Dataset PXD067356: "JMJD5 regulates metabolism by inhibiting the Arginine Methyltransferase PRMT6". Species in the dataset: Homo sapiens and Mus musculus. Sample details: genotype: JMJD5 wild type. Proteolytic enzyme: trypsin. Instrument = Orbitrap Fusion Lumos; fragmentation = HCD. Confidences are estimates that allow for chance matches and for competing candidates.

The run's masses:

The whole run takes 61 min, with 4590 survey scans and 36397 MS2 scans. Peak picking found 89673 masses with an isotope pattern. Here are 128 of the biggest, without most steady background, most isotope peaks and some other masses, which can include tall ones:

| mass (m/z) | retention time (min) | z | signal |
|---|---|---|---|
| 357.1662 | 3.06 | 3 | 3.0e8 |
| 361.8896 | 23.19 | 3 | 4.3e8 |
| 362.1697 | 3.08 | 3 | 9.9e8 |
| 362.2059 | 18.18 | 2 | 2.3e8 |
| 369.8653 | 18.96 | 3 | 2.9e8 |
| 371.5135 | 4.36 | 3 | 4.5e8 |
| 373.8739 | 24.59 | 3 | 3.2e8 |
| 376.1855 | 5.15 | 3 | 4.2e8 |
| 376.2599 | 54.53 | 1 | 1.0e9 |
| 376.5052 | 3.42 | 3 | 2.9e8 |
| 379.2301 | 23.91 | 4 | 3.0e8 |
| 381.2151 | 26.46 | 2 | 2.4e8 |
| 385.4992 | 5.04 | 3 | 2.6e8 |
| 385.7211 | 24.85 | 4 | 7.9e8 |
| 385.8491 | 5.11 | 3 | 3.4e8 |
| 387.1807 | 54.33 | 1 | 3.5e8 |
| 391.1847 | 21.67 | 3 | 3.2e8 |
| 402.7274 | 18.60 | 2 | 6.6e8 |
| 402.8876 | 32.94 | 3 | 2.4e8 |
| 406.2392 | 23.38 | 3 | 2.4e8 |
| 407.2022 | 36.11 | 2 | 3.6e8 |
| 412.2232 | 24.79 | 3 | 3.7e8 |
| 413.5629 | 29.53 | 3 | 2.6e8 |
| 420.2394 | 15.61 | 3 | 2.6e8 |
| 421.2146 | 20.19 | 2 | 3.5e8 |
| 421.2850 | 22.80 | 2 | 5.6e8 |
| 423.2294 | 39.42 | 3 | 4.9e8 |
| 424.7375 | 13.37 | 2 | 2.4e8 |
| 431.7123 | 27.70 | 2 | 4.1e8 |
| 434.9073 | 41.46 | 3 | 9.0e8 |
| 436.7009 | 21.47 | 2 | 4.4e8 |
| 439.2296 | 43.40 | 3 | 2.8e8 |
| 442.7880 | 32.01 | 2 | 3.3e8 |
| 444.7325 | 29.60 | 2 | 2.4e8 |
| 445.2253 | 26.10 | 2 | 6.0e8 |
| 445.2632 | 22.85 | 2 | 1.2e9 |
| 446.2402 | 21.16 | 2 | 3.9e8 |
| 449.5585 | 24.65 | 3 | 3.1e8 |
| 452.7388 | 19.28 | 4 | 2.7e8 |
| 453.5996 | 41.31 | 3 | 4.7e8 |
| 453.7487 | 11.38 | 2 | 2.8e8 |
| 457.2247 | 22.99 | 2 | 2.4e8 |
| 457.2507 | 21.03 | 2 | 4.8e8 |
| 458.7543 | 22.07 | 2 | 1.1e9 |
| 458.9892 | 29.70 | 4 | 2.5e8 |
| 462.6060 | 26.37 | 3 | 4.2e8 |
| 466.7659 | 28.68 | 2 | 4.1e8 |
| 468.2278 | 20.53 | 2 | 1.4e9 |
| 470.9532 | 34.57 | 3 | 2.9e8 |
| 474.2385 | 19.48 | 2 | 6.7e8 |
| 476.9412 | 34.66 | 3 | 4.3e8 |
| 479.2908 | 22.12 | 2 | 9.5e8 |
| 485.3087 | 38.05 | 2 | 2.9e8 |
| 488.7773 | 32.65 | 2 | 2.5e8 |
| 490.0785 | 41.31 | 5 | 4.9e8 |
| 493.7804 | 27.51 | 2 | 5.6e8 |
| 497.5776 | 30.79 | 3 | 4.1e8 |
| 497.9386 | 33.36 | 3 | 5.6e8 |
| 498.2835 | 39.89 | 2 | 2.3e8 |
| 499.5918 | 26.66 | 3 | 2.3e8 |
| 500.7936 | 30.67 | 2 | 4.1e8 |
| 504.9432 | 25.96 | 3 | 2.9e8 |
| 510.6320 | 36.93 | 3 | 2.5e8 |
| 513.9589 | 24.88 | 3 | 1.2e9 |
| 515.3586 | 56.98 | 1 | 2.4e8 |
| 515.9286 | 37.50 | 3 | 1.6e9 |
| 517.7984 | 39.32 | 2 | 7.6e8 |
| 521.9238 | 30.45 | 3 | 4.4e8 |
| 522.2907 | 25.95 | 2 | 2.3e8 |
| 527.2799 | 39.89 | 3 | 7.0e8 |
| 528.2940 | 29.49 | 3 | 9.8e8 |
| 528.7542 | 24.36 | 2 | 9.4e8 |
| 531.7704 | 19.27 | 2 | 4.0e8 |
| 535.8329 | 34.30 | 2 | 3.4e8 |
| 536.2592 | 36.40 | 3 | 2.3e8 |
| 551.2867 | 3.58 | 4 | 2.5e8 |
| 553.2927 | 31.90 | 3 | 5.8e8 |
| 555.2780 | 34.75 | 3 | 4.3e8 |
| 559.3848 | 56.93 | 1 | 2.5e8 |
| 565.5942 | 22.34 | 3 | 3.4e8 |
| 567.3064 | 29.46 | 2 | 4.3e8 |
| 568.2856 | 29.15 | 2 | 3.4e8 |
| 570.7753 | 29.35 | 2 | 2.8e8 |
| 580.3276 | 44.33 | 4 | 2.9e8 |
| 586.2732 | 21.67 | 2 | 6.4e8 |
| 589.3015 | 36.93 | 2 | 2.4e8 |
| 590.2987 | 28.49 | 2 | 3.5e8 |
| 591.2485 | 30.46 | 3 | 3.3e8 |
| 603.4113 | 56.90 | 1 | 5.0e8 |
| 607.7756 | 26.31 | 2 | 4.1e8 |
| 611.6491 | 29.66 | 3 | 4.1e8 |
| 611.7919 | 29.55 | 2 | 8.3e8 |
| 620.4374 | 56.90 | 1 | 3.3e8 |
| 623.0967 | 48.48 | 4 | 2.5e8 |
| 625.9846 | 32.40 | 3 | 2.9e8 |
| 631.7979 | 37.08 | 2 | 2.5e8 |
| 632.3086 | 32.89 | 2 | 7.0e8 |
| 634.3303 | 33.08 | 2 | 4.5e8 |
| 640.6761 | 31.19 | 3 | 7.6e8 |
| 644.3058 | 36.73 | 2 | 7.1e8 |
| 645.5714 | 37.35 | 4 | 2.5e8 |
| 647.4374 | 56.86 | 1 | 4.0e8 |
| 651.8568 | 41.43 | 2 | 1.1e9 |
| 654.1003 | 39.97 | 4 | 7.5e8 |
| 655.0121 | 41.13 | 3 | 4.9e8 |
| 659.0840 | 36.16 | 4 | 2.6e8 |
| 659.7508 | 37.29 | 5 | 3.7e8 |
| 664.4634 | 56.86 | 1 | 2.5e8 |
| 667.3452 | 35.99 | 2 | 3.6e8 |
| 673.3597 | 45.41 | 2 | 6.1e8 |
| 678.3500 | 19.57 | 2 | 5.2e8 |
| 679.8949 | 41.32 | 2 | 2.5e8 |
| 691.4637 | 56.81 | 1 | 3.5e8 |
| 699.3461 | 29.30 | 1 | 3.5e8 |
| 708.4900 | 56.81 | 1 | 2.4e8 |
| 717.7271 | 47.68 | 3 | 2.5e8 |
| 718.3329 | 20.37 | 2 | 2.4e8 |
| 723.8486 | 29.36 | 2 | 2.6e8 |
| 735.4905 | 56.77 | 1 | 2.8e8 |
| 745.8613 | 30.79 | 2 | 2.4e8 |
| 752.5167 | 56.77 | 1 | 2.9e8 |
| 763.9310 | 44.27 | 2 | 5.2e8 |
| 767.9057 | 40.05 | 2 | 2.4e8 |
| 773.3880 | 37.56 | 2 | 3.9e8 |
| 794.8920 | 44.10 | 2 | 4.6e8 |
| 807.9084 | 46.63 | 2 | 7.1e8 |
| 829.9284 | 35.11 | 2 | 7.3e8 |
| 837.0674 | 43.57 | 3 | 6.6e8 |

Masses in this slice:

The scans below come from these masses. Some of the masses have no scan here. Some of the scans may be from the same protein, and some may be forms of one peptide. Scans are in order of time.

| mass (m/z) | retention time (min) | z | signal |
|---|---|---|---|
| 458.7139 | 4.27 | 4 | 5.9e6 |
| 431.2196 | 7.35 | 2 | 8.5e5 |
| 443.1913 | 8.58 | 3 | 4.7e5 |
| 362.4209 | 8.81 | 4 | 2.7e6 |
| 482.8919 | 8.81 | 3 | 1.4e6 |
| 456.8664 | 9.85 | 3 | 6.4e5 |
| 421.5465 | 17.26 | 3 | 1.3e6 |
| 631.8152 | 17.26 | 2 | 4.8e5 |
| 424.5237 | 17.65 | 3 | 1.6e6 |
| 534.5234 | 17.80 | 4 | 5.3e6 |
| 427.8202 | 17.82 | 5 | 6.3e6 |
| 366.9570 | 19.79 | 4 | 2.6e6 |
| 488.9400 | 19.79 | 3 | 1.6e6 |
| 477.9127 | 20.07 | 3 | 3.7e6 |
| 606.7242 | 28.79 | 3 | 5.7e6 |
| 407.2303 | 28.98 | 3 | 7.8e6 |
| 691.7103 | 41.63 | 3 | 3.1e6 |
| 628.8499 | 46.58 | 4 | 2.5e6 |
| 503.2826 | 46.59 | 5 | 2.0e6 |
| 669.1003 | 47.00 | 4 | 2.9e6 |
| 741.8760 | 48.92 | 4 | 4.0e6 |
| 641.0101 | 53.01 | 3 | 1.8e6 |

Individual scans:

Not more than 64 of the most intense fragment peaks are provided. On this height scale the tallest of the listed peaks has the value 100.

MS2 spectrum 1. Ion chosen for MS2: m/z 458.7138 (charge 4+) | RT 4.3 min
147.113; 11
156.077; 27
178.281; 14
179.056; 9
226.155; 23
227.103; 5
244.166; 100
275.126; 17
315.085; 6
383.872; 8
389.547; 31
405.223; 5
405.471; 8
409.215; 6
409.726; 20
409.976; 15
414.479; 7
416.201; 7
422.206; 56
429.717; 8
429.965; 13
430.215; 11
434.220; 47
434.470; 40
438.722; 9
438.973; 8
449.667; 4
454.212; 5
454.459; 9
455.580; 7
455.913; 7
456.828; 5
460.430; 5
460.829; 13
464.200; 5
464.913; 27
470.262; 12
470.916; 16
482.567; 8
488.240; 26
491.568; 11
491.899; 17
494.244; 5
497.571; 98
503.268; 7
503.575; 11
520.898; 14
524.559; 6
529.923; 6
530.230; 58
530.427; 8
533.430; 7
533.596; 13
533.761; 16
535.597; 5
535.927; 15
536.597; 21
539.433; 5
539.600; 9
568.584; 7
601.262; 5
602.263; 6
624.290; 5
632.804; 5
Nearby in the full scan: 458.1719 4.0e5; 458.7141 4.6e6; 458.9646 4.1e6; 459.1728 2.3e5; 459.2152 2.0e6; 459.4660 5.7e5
Annotation: none made
Possible peptides: no confident match

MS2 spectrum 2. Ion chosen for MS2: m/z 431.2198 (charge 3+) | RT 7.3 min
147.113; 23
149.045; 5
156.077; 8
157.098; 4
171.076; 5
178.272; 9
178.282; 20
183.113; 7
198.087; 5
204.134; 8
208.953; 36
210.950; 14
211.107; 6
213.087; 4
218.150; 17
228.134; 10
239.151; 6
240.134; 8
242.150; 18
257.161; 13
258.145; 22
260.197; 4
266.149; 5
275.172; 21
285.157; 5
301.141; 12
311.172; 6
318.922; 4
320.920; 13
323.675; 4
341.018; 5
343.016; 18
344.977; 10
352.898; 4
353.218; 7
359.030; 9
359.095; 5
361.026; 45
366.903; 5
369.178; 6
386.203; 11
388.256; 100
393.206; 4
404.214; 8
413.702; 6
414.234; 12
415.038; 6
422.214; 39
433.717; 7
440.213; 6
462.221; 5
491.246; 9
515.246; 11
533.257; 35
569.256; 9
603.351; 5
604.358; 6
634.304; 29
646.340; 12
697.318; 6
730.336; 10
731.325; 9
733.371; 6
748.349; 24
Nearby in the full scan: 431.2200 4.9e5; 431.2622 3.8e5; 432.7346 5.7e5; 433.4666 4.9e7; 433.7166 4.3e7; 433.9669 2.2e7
Annotation: none made
Possible peptides: unassigned

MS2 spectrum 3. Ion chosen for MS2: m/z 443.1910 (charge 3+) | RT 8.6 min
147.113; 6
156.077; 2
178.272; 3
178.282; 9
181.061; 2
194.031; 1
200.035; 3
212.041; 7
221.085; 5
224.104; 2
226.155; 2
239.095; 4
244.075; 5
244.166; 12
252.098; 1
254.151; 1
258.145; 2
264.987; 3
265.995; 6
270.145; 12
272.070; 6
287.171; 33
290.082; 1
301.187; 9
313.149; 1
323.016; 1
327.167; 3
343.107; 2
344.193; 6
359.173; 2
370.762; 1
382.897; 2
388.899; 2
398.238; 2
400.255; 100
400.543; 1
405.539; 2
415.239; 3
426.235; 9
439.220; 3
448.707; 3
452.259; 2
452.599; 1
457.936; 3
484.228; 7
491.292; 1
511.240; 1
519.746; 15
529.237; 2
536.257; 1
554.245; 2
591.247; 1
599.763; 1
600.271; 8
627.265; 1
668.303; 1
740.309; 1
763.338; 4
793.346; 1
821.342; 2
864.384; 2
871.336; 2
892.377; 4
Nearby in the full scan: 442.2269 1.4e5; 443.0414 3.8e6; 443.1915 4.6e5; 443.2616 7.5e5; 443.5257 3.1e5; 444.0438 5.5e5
Annotation: y(1) = 147.113 | y(3) = 439.220 | y(4) = 554.245 | y(6) = 740.309 | y(7)++ = 448.707 | y(8)++ = 484.228 | y(9)++ = 519.746 | y(10)++ = 599.763 | b(2) = 290.082 | y(2)-H2O = 258.145 | y(10)-NH3++ = 591.247 | b(2)-H2O = 272.070 | b(3)-H2O = 343.107 | b(6)-H2O = 627.265 | b(8)-H2O = 871.336
Possible peptides:
1. EC[Carbamidomethyl]AARGEDYEK (confidence 0.99)
Protein: Pre-mRNA-splicing factor SYF2 (SYF2, O95926)

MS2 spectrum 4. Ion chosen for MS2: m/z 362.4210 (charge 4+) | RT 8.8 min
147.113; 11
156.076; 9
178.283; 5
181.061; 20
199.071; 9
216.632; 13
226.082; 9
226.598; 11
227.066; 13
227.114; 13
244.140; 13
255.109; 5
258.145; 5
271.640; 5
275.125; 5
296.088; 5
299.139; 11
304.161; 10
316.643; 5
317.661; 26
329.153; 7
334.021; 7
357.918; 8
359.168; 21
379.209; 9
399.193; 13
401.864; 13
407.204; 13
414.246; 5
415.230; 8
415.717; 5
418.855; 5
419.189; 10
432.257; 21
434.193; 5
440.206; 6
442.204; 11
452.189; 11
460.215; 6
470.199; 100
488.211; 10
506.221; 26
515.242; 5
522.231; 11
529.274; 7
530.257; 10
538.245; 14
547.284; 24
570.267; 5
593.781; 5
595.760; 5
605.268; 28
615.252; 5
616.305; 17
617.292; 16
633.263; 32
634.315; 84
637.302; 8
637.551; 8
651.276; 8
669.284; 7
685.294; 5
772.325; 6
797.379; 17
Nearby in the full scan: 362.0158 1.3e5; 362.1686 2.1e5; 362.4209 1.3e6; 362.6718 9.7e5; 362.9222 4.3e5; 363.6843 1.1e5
Annotation: y(1) = 147.113 | y(3) = 432.257 | y(3)++ = 216.632 | y(4) = 547.284 | y(5) = 634.315 | y(5)++ = 317.661 | y(6) = 797.379 | y(6)++ = 399.193 | y(9)+++ = 401.864 | y(10)+++ = 440.206 | b(10)+++ = 434.193 | y(2)-H2O = 258.145 | y(3)-H2O = 414.246 | y(3)-NH3 = 415.230 | y(4)-H2O = 529.274 | y(4)-NH3 = 530.257 | y(5)-H2O = 616.305 | y(5)-NH3 = 617.292 | y(9)-NH3++ = 593.781 | b(2)-H2O = 226.082 | b(2)-NH3 = 227.066 | b(4)-NH3 = 470.199 | b(5)-NH3 = 633.263 | b(5)-H2O++ = 316.643 | p-H2O++++ = 357.918 | internal SR = 244.140 | internal DSR = 359.168 | internal SRY = 407.204 | internal SDRE = 488.211 | internal DSRY = 522.231 | internal SRYY = 570.267
Possible peptides:
1. QDSRYYSDREK (confidence 0.99)
Protein: Chromodomain-helicase-DNA-binding protein 1 (CHD1, O14646)

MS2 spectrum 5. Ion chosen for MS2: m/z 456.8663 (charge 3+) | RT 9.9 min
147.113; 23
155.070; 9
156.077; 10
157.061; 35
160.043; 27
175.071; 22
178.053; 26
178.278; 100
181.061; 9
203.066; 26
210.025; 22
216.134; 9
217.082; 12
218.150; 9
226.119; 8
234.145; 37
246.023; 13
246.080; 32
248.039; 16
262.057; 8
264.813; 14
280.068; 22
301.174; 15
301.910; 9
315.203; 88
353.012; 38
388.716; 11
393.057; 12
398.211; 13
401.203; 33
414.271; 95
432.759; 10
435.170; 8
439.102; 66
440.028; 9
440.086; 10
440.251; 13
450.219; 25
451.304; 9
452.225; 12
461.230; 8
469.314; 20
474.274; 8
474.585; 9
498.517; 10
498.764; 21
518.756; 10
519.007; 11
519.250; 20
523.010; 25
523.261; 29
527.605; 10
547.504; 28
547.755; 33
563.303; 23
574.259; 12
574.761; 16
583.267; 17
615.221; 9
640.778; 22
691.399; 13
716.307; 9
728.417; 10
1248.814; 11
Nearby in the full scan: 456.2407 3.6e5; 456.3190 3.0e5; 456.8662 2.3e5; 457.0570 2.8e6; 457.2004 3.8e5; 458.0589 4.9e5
Annotation: y(1) = 147.113 | y(2) = 234.145 | y(4) = 450.219 | y(5) = 563.303 | y(6) = 691.399 | y(8)++ = 461.230 | y(10)++ = 583.267 | y(11)++ = 640.778 | b(2) = 203.066 | y(2)-H2O = 216.134 | y(8)-H2O++ = 452.225 | y(10)-H2O++ = 574.259 | a(2) = 175.071 | y(10)-H2O++ iso1 = 574.761
Possible peptides:
1. SDEDDDKLSESK selected as M+1 (confidence 0.99)
Protein: Chromodomain-helicase-DNA-binding protein 1 (CHD1, O14646)

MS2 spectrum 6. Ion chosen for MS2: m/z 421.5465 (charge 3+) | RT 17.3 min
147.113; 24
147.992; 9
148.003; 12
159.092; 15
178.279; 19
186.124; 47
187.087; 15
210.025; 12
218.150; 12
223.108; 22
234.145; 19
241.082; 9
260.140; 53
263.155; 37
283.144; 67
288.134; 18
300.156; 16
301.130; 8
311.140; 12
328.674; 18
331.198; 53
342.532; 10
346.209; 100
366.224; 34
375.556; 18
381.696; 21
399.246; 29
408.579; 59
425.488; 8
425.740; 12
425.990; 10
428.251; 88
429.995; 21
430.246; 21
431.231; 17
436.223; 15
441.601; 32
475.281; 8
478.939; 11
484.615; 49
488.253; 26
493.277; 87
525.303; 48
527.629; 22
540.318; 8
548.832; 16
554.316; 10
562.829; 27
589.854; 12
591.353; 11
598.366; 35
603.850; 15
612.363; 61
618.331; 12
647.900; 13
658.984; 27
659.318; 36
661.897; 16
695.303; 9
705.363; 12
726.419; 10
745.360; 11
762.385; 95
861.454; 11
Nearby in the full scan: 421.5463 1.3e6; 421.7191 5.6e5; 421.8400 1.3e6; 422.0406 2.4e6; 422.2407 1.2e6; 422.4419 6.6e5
Annotation: y(1) = 147.113 | y(5) = 618.331 | y(6) = 705.363 | y(7) = 762.385 | y(7)++ = 381.696 | y(8) = 861.454 | y(8)++ = 431.231 | y(9)++ = 488.253 | b(2) = 288.134 | y(3)-H2O = 399.246 | y(7)-NH3 = 745.360 | a(2) = 260.140 | immonium W = 159.092
Possible peptides:
1. TWNVGSSNRNK (confidence 0.99)
Protein: Phosphatidylinositol 3-kinase regulatory subunit alpha (PIK3R1, P27986)

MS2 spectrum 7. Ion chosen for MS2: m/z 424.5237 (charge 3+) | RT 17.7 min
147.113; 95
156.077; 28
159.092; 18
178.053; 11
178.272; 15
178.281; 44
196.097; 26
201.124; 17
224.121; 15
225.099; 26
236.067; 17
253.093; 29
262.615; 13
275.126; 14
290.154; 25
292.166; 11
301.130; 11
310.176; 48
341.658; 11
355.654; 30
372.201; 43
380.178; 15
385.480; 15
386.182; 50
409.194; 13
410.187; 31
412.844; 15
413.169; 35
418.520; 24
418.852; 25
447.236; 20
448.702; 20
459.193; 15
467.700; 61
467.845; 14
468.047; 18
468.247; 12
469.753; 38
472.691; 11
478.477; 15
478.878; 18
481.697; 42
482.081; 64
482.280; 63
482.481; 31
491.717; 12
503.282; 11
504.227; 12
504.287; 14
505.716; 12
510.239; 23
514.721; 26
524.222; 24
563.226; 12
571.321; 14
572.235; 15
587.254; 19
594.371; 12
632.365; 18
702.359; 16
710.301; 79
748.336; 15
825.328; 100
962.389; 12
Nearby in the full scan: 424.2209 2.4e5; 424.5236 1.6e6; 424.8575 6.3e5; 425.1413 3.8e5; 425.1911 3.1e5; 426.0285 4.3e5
Annotation: y(1) = 147.113 | y(2) = 310.176 | y(3) = 447.236 | y(3)++ = 224.121 | y(5) = 748.336 | y(7)++ = 510.239 | y(8)+++ = 386.182 | b(2) = 253.093 | b(3) = 409.194 | b(4) = 524.222 | b(4)++ = 262.615 | b(5) = 710.301 | b(5)++ = 355.654 | b(6) = 825.328 | b(6)++ = 413.169 | b(7) = 962.389 | b(7)++ = 481.697 | b(8)++ = 563.226 | y(2)-H2O = 292.166 | b(3)-H2O++ = 196.097 | b(7)-H2O++ = 472.691 | a(2) = 225.099 | p-H2O+++ = 418.520 | p-NH3+++ = 418.852 | internal HY = 301.130 | immonium W = 159.092
Possible peptides:
1. DHRDWDHYK (confidence 0.99)
Protein: Chromodomain-helicase-DNA-binding protein 1 (CHD1, O14646)

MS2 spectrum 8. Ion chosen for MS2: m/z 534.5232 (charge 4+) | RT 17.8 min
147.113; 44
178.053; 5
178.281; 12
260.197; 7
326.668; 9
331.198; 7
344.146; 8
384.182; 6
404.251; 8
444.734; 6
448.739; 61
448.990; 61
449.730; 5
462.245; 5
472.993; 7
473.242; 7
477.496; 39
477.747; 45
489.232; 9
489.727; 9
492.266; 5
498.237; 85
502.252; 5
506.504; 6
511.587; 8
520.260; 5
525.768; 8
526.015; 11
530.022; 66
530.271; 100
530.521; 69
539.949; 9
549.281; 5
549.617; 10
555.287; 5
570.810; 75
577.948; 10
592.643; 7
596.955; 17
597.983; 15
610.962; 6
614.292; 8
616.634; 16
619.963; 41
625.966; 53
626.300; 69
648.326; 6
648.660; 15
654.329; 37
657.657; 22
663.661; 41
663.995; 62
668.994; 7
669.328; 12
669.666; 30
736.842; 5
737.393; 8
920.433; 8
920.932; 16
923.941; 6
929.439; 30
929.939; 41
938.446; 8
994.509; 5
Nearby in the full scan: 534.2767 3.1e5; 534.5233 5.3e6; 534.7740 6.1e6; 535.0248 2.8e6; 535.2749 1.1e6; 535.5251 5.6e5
Annotation: y(1) = 147.113 | y(2) = 260.197 | y(4) = 404.251 | y(10)++ = 570.810 | y(15)+++ = 597.983 | y(15)++++ = 448.739 | y(16)++++ = 477.496 | b(3) = 344.146 | b(8)++ = 498.237 | b(14)+++ = 577.948 | b(15)+++ = 596.955 | b(16)++ = 938.446 | b(16)+++ = 625.966 | b(17)+++ = 663.661 | b(8)-H2O++ = 489.232 | b(8)-NH3++ = 489.727 | b(12)-NH3++ = 736.842 | b(16)-H2O++ = 929.439 | b(16)-NH3++ = 929.939 | p-H2O++++ = 530.022 | p-NH3++++ = 530.271 | y(15)++++ iso1 = 448.990 | y(16)++++ iso1 = 477.747 | p-NH3++++ iso1 = 530.521 | b(16)+++ iso1 = 626.300 | b(17)+++ iso1 = 663.995
Possible peptides:
1. LDDHRSRDHRSNLEGSLK (confidence 0.90)
Protein: Chromodomain-helicase-DNA-binding protein 1 (CHD1, O14646)

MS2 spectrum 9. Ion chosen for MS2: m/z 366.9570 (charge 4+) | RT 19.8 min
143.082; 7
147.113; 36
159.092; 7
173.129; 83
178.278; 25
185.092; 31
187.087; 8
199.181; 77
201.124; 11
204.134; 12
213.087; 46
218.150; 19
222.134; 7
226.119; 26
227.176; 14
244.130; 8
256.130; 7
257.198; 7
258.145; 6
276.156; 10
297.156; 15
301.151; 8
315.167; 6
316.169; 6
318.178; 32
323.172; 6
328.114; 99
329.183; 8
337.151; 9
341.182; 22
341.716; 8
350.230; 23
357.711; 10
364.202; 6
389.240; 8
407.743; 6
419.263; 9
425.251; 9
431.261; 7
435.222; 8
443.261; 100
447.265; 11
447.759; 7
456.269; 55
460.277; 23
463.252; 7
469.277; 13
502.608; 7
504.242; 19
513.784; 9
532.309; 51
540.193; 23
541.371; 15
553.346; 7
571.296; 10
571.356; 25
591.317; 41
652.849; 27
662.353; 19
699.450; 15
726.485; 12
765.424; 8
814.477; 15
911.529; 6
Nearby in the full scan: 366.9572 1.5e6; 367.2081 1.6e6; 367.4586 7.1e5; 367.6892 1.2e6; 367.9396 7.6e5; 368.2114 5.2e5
Annotation: y(1) = 147.113 | y(2) = 218.150 | y(4) = 443.261 | y(4)++ = 222.134 | y(5) = 571.356 | y(6) = 699.450 | y(6)++ = 350.230 | y(7) = 814.477 | y(7)++ = 407.743 | y(8) = 911.529 | y(8)++ = 456.269 | y(9)++ = 513.784 | y(10)++ = 571.296 | b(2) = 227.176 | y(2)-NH3 = 201.124 | y(3)-NH3 = 329.183 | y(4)-H2O = 425.251 | y(6)-NH3++ = 341.716 | y(8)-H2O++ = 447.265 | y(8)-NH3++ = 447.759 | a(2) = 199.181 | internal PQA = 297.156 | internal PDD = 328.114 | internal PDK = 341.182 | internal PDKK = 469.277 | internal PDDPD = 540.193
Possible peptides:
1. ILPDDPDKKPQAK (confidence 0.99)
Protein: Chromodomain-helicase-DNA-binding protein 1 (CHD1, O14646)

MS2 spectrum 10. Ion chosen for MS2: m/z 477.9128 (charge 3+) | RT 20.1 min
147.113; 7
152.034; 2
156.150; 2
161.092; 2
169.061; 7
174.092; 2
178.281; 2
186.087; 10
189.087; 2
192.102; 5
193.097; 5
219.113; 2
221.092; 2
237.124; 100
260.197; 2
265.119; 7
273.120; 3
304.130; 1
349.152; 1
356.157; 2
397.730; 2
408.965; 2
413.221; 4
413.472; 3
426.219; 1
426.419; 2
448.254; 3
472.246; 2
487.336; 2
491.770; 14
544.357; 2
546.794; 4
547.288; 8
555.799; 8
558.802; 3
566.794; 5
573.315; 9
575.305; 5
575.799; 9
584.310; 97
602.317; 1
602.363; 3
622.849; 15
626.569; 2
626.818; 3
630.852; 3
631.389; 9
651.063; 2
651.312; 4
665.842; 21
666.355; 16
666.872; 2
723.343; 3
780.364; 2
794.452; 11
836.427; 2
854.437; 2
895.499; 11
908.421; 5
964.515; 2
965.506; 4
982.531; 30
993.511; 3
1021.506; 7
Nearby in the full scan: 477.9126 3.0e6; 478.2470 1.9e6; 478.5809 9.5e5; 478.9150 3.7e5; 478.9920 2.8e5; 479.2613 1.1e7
Annotation: y(1) = 147.113 | y(2) = 260.197 | y(4) = 544.357 | y(5) = 631.389 | y(6) = 794.452 | y(6)++ = 397.730 | y(7) = 895.499 | y(7)++ = 448.254 | y(8) = 982.531 | y(8)++ = 491.770 | y(9)++ = 555.799 | y(10)++ = 584.310 | y(11)++ = 665.842 | b(2) = 265.119 | y(8)-H2O = 964.515 | y(8)-NH3 = 965.506 | y(9)-H2O++ = 546.794 | y(9)-NH3++ = 547.288 | y(10)-H2O++ = 575.305 | y(10)-NH3++ = 575.799 | b(3)-H2O = 304.130 | a(2) = 237.124 | internal ST-CO = 161.092 | internal GQ = 186.087 | internal ST = 189.087 | internal YG-CO = 193.097 | internal YG = 221.092 | internal GQS = 273.120 | internal YGQ = 349.152
Possible peptides:
1. TYGQSTYSRQIK (confidence 0.99)
Protein: 26S proteasome regulatory subunit 7 (PSMC2, P35998)

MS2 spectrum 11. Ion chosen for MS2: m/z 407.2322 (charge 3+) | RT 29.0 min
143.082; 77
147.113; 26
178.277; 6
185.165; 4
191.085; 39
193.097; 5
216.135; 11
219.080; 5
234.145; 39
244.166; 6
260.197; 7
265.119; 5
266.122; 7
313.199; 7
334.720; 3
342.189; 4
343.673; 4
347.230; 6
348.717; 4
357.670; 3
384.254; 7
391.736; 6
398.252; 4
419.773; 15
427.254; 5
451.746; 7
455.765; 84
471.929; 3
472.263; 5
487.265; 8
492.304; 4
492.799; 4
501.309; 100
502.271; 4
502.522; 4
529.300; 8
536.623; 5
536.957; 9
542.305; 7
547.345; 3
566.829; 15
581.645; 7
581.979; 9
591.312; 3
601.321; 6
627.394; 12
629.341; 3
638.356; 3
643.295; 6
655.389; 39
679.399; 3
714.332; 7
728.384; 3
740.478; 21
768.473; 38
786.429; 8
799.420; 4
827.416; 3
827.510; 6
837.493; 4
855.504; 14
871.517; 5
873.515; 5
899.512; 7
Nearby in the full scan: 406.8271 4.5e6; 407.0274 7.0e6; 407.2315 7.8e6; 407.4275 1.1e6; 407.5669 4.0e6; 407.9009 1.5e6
Annotation: y(1) = 147.113 | y(2) = 234.145 | y(3) = 347.230 | y(5) = 547.345 | y(9)++ = 501.309 | y(10)++ = 566.829 | b(2) = 219.080 | y(2)-H2O = 216.135 | y(9)-H2O++ = 492.304 | y(9)-NH3++ = 492.799 | a(2) = 191.085 | internal GQR = 342.189 | internal QRL = 398.252
Possible peptides:
1. SMGQRLSLISK (confidence 0.99)
Protein: Trifunctional enzyme subunit beta, mitochondrial (HADHB, P55084)

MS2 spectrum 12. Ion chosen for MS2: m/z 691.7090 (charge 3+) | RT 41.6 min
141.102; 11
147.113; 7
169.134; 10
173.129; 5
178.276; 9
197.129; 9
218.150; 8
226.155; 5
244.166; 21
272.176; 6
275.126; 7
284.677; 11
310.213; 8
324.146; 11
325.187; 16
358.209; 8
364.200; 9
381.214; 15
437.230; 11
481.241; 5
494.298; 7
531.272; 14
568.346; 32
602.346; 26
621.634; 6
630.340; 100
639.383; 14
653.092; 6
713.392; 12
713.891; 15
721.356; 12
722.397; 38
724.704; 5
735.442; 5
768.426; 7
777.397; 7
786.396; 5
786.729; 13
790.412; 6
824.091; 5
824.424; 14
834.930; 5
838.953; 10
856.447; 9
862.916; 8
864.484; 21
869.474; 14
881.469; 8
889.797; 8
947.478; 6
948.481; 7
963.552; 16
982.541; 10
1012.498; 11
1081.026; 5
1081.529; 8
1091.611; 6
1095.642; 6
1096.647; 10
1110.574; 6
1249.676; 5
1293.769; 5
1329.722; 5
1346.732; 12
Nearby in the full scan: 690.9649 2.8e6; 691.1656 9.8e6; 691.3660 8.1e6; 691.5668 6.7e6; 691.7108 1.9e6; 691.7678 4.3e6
Annotation: y(1) = 147.113 | y(2) = 218.150 | y(3) = 381.214 | y(4) = 494.298 | y(6) = 735.442 | y(7) = 864.484 | y(8) = 963.552 | y(9) = 1091.611 | y(11) = 1249.676 | y(12) = 1346.732 | y(13)++ = 722.397 | b(5) = 531.272 | b(6) = 630.340 | b(7)++ = 364.200 | b(9) = 881.469 | b(11) = 1110.574 | b(15)++ = 790.412 | y(13)-H2O++ = 713.392 | a(6) = 602.346 | internal VP-CO = 169.134 | internal VP = 197.129 | internal PPGTQ = 481.241 | y(13)-H2O++ iso1 = 713.891
Possible peptides:
1. SRMGVVPPGTQVEQLLYAK (confidence 0.99)
Protein: Sideroflexin-2 (SFXN2, Q96NB2)
Likely also present: IWHHTFYNELRVAPEEHPVLLTEAPLNPK (5+), giving y(2) = 244.166 | y(3) = 358.209 | b(3) = 437.230 | y(5) = 568.346 | y(6) = 639.383 | y(7) = 768.426 | y(8) = 869.474 | y(10) = 1095.642

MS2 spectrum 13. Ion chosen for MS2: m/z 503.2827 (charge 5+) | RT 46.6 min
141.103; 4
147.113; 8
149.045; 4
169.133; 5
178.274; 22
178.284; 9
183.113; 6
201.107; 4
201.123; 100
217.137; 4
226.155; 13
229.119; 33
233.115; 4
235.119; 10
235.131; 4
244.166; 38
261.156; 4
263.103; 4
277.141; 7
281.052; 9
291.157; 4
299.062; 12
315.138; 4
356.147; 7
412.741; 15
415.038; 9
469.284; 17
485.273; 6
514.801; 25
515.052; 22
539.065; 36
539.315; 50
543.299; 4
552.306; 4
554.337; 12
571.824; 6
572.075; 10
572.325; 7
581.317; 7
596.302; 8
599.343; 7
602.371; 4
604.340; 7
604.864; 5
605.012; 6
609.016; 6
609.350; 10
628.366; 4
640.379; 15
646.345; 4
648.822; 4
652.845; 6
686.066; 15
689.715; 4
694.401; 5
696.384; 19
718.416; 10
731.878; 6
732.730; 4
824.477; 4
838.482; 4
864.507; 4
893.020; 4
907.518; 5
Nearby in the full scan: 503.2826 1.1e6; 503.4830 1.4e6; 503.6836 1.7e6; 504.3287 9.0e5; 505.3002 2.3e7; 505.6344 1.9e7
Annotation: y(1) = 147.113 | y(2) = 244.166 | y(7) = 824.477 | y(7)++ = 412.741 | y(8)++ = 469.284 | y(10)++ = 554.337 | y(11)++ = 604.864 | y(18)+++ = 640.379 | y(19)+++ = 686.066 | y(20)+++ = 718.416 | b(2) = 229.119 | b(11)++ = 596.302 | b(12)++ = 652.845 | b(14)++ = 731.878 | y(2)-H2O = 226.155 | a(2) = 201.123 | internal PH = 235.119
Possible peptides:
1. DLMPHDLARAALTGLLHRTSVPK (confidence 0.99)
Protein: Trifunctional enzyme subunit beta, mitochondrial (HADHB, P55084)

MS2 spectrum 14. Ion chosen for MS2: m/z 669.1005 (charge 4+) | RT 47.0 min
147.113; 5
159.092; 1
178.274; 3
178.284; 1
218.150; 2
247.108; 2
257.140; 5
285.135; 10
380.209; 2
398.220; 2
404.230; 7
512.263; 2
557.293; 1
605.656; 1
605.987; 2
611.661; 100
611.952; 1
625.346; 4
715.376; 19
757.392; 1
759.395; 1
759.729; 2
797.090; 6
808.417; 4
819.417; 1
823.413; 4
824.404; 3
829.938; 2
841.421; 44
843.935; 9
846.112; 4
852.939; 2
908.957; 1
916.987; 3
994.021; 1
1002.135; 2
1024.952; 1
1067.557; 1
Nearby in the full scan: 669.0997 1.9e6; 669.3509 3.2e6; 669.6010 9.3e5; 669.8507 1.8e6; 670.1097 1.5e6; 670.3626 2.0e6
Annotation: y(1) = 147.113 | y(2) = 218.150 | y(3) = 404.230 | y(15)++ = 916.987 | y(15)+++ = 611.661 | y(19)+++ = 759.395 | y(20)+++ = 797.090 | y(21)+++ = 846.112 | b(2) = 285.135 | b(3) = 398.220 | b(4) = 512.263 | b(5) = 625.346 | b(7) = 841.421 | b(19)+++ = 757.392 | b(20)+++ = 819.417 | b(3)-H2O = 380.209 | b(7)-H2O = 823.413 | a(2) = 257.140 | immonium W = 159.092 | y(19)+++ iso1 = 759.729
Possible peptides:
1. HFLNITDPRTVFVSERELDWAK (confidence 0.90)
Protein: Sideroflexin-2 (SFXN2, Q96NB2)

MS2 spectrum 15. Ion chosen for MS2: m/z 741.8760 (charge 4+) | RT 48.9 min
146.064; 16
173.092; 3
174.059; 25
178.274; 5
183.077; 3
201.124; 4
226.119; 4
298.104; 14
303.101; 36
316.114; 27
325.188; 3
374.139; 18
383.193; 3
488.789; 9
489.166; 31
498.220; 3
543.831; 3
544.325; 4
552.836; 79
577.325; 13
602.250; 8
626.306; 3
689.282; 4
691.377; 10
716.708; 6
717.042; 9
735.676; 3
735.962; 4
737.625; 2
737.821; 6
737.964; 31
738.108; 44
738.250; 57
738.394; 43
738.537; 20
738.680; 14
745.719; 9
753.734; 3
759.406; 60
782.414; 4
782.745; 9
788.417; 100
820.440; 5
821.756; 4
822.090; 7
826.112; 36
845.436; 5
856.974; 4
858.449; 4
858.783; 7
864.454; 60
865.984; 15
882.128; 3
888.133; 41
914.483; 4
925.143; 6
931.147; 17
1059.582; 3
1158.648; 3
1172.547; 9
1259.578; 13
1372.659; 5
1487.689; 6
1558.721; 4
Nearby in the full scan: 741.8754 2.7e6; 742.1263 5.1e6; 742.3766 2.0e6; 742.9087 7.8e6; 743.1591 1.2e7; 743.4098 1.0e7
Annotation: y(9)++ = 552.836 | y(14)+++ = 577.325 | y(17)+++ = 691.377 | y(19)+++ = 759.406 | y(20)+++ = 788.417 | y(21)+++ = 826.112 | y(22)+++ = 864.454 | y(23)+++ = 888.133 | y(24)+++ = 931.147 | b(1) = 174.059 | b(2) = 303.101 | b(3) = 374.139 | b(4) = 489.166 | b(5) = 602.250 | b(6) = 689.282 | y(9)-H2O++ = 543.831 | y(9)-NH3++ = 544.325 | y(14)-NH3++ = 856.974 | y(15)-NH3++ = 914.483 | a(1) = 146.064 | p-NH3++++ = 737.625 | internal LS = 201.124 | internal EAD-H2O = 298.104 | internal EAD = 316.114
Possible peptides:
1. [Acetyl]-MEADLSGFNIDAPRWDQRTFLGRVK (confidence 0.90)
Protein: Sideroflexin-2 (SFXN2, Q96NB2)

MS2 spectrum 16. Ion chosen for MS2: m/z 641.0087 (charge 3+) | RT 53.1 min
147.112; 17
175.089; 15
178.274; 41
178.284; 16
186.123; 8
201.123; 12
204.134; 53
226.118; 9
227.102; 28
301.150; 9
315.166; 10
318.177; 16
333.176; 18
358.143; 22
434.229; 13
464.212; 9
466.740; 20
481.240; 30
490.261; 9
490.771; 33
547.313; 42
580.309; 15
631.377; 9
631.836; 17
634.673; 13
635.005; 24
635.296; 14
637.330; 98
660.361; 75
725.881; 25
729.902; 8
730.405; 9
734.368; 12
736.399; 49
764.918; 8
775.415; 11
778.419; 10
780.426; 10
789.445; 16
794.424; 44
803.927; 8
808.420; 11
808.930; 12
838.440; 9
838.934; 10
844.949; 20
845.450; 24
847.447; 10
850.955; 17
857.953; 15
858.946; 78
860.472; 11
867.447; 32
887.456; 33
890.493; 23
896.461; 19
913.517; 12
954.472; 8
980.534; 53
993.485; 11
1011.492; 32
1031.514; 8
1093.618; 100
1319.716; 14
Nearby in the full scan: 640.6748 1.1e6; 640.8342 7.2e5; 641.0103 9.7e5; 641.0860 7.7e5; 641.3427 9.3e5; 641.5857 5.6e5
Annotation: none made
Possible peptides: none found
Some peaks fit a peptide that may have been co-isolated: THLRDMIILPEMVGSMVGVYNGK (4+), giving y(1) = 147.112 | y(2) = 204.134 | y(3) = 318.177 | y(4) = 481.240 | y(5) = 580.309 | y(6) = 637.330 | y(7) = 736.399 | b(7) = 867.447 | y(9) = 954.472 | b(8) = 980.534 | y(10) = 1011.492 | b(9) = 1093.618 | b(11) = 1319.716

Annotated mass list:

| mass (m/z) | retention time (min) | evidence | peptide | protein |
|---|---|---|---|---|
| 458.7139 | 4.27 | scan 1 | unknown | - |
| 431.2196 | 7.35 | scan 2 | unknown | - |
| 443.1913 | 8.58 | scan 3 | EC[Carbamidomethyl]AARGEDYEK | SYF2 |
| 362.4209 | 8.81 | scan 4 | QDSRYYSDREK | CHD1 |
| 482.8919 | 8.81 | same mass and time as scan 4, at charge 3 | QDSRYYSDREK | CHD1 |
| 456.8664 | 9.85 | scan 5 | SDEDDDKLSESK selected as M+1 | CHD1 |
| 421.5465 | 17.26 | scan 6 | TWNVGSSNRNK | PIK3R1 |
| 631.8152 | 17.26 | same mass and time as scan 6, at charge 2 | TWNVGSSNRNK | PIK3R1 |
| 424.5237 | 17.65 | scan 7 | DHRDWDHYK | CHD1 |
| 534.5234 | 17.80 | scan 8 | LDDHRSRDHRSNLEGSLK | CHD1 |
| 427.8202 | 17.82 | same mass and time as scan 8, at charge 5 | LDDHRSRDHRSNLEGSLK | CHD1 |
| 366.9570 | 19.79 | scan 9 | ILPDDPDKKPQAK | CHD1 |
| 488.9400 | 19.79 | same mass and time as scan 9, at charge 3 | ILPDDPDKKPQAK | CHD1 |
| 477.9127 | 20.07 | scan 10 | TYGQSTYSRQIK | PSMC2 |
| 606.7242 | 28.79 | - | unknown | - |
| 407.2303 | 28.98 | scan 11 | SMGQRLSLISK | HADHB |
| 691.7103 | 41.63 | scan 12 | SRMGVVPPGTQVEQLLYAK | SFXN2 |
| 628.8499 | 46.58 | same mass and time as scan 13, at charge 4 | DLMPHDLARAALTGLLHRTSVPK | HADHB |
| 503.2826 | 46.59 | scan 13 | DLMPHDLARAALTGLLHRTSVPK | HADHB |
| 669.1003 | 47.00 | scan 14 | HFLNITDPRTVFVSERELDWAK | SFXN2 |
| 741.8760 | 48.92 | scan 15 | [Acetyl]-MEADLSGFNIDAPRWDQRTFLGRVK | SFXN2 |
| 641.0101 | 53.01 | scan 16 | unknown | - |

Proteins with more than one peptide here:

- Scans 4, 5, 7, 8 and 9: 5 peptides of Chromodomain-helicase-DNA-binding protein 1 (CHD1, O14646). These scans cover residues 1288-1300, 1363-1374, 1584-1603 and 1607-1624 of its 1710 residues.
- Scans 11 and 13: 2 peptides of Trifunctional enzyme subunit beta, mitochondrial (HADHB, P55084). These scans cover residues 73-95 and 191-201 of its 474 residues.
- Scans 12, 14 and 15: 3 peptides of Sideroflexin-2 (SFXN2, Q96NB2). These scans cover residues 1-47 and 53-71 of its 322 residues.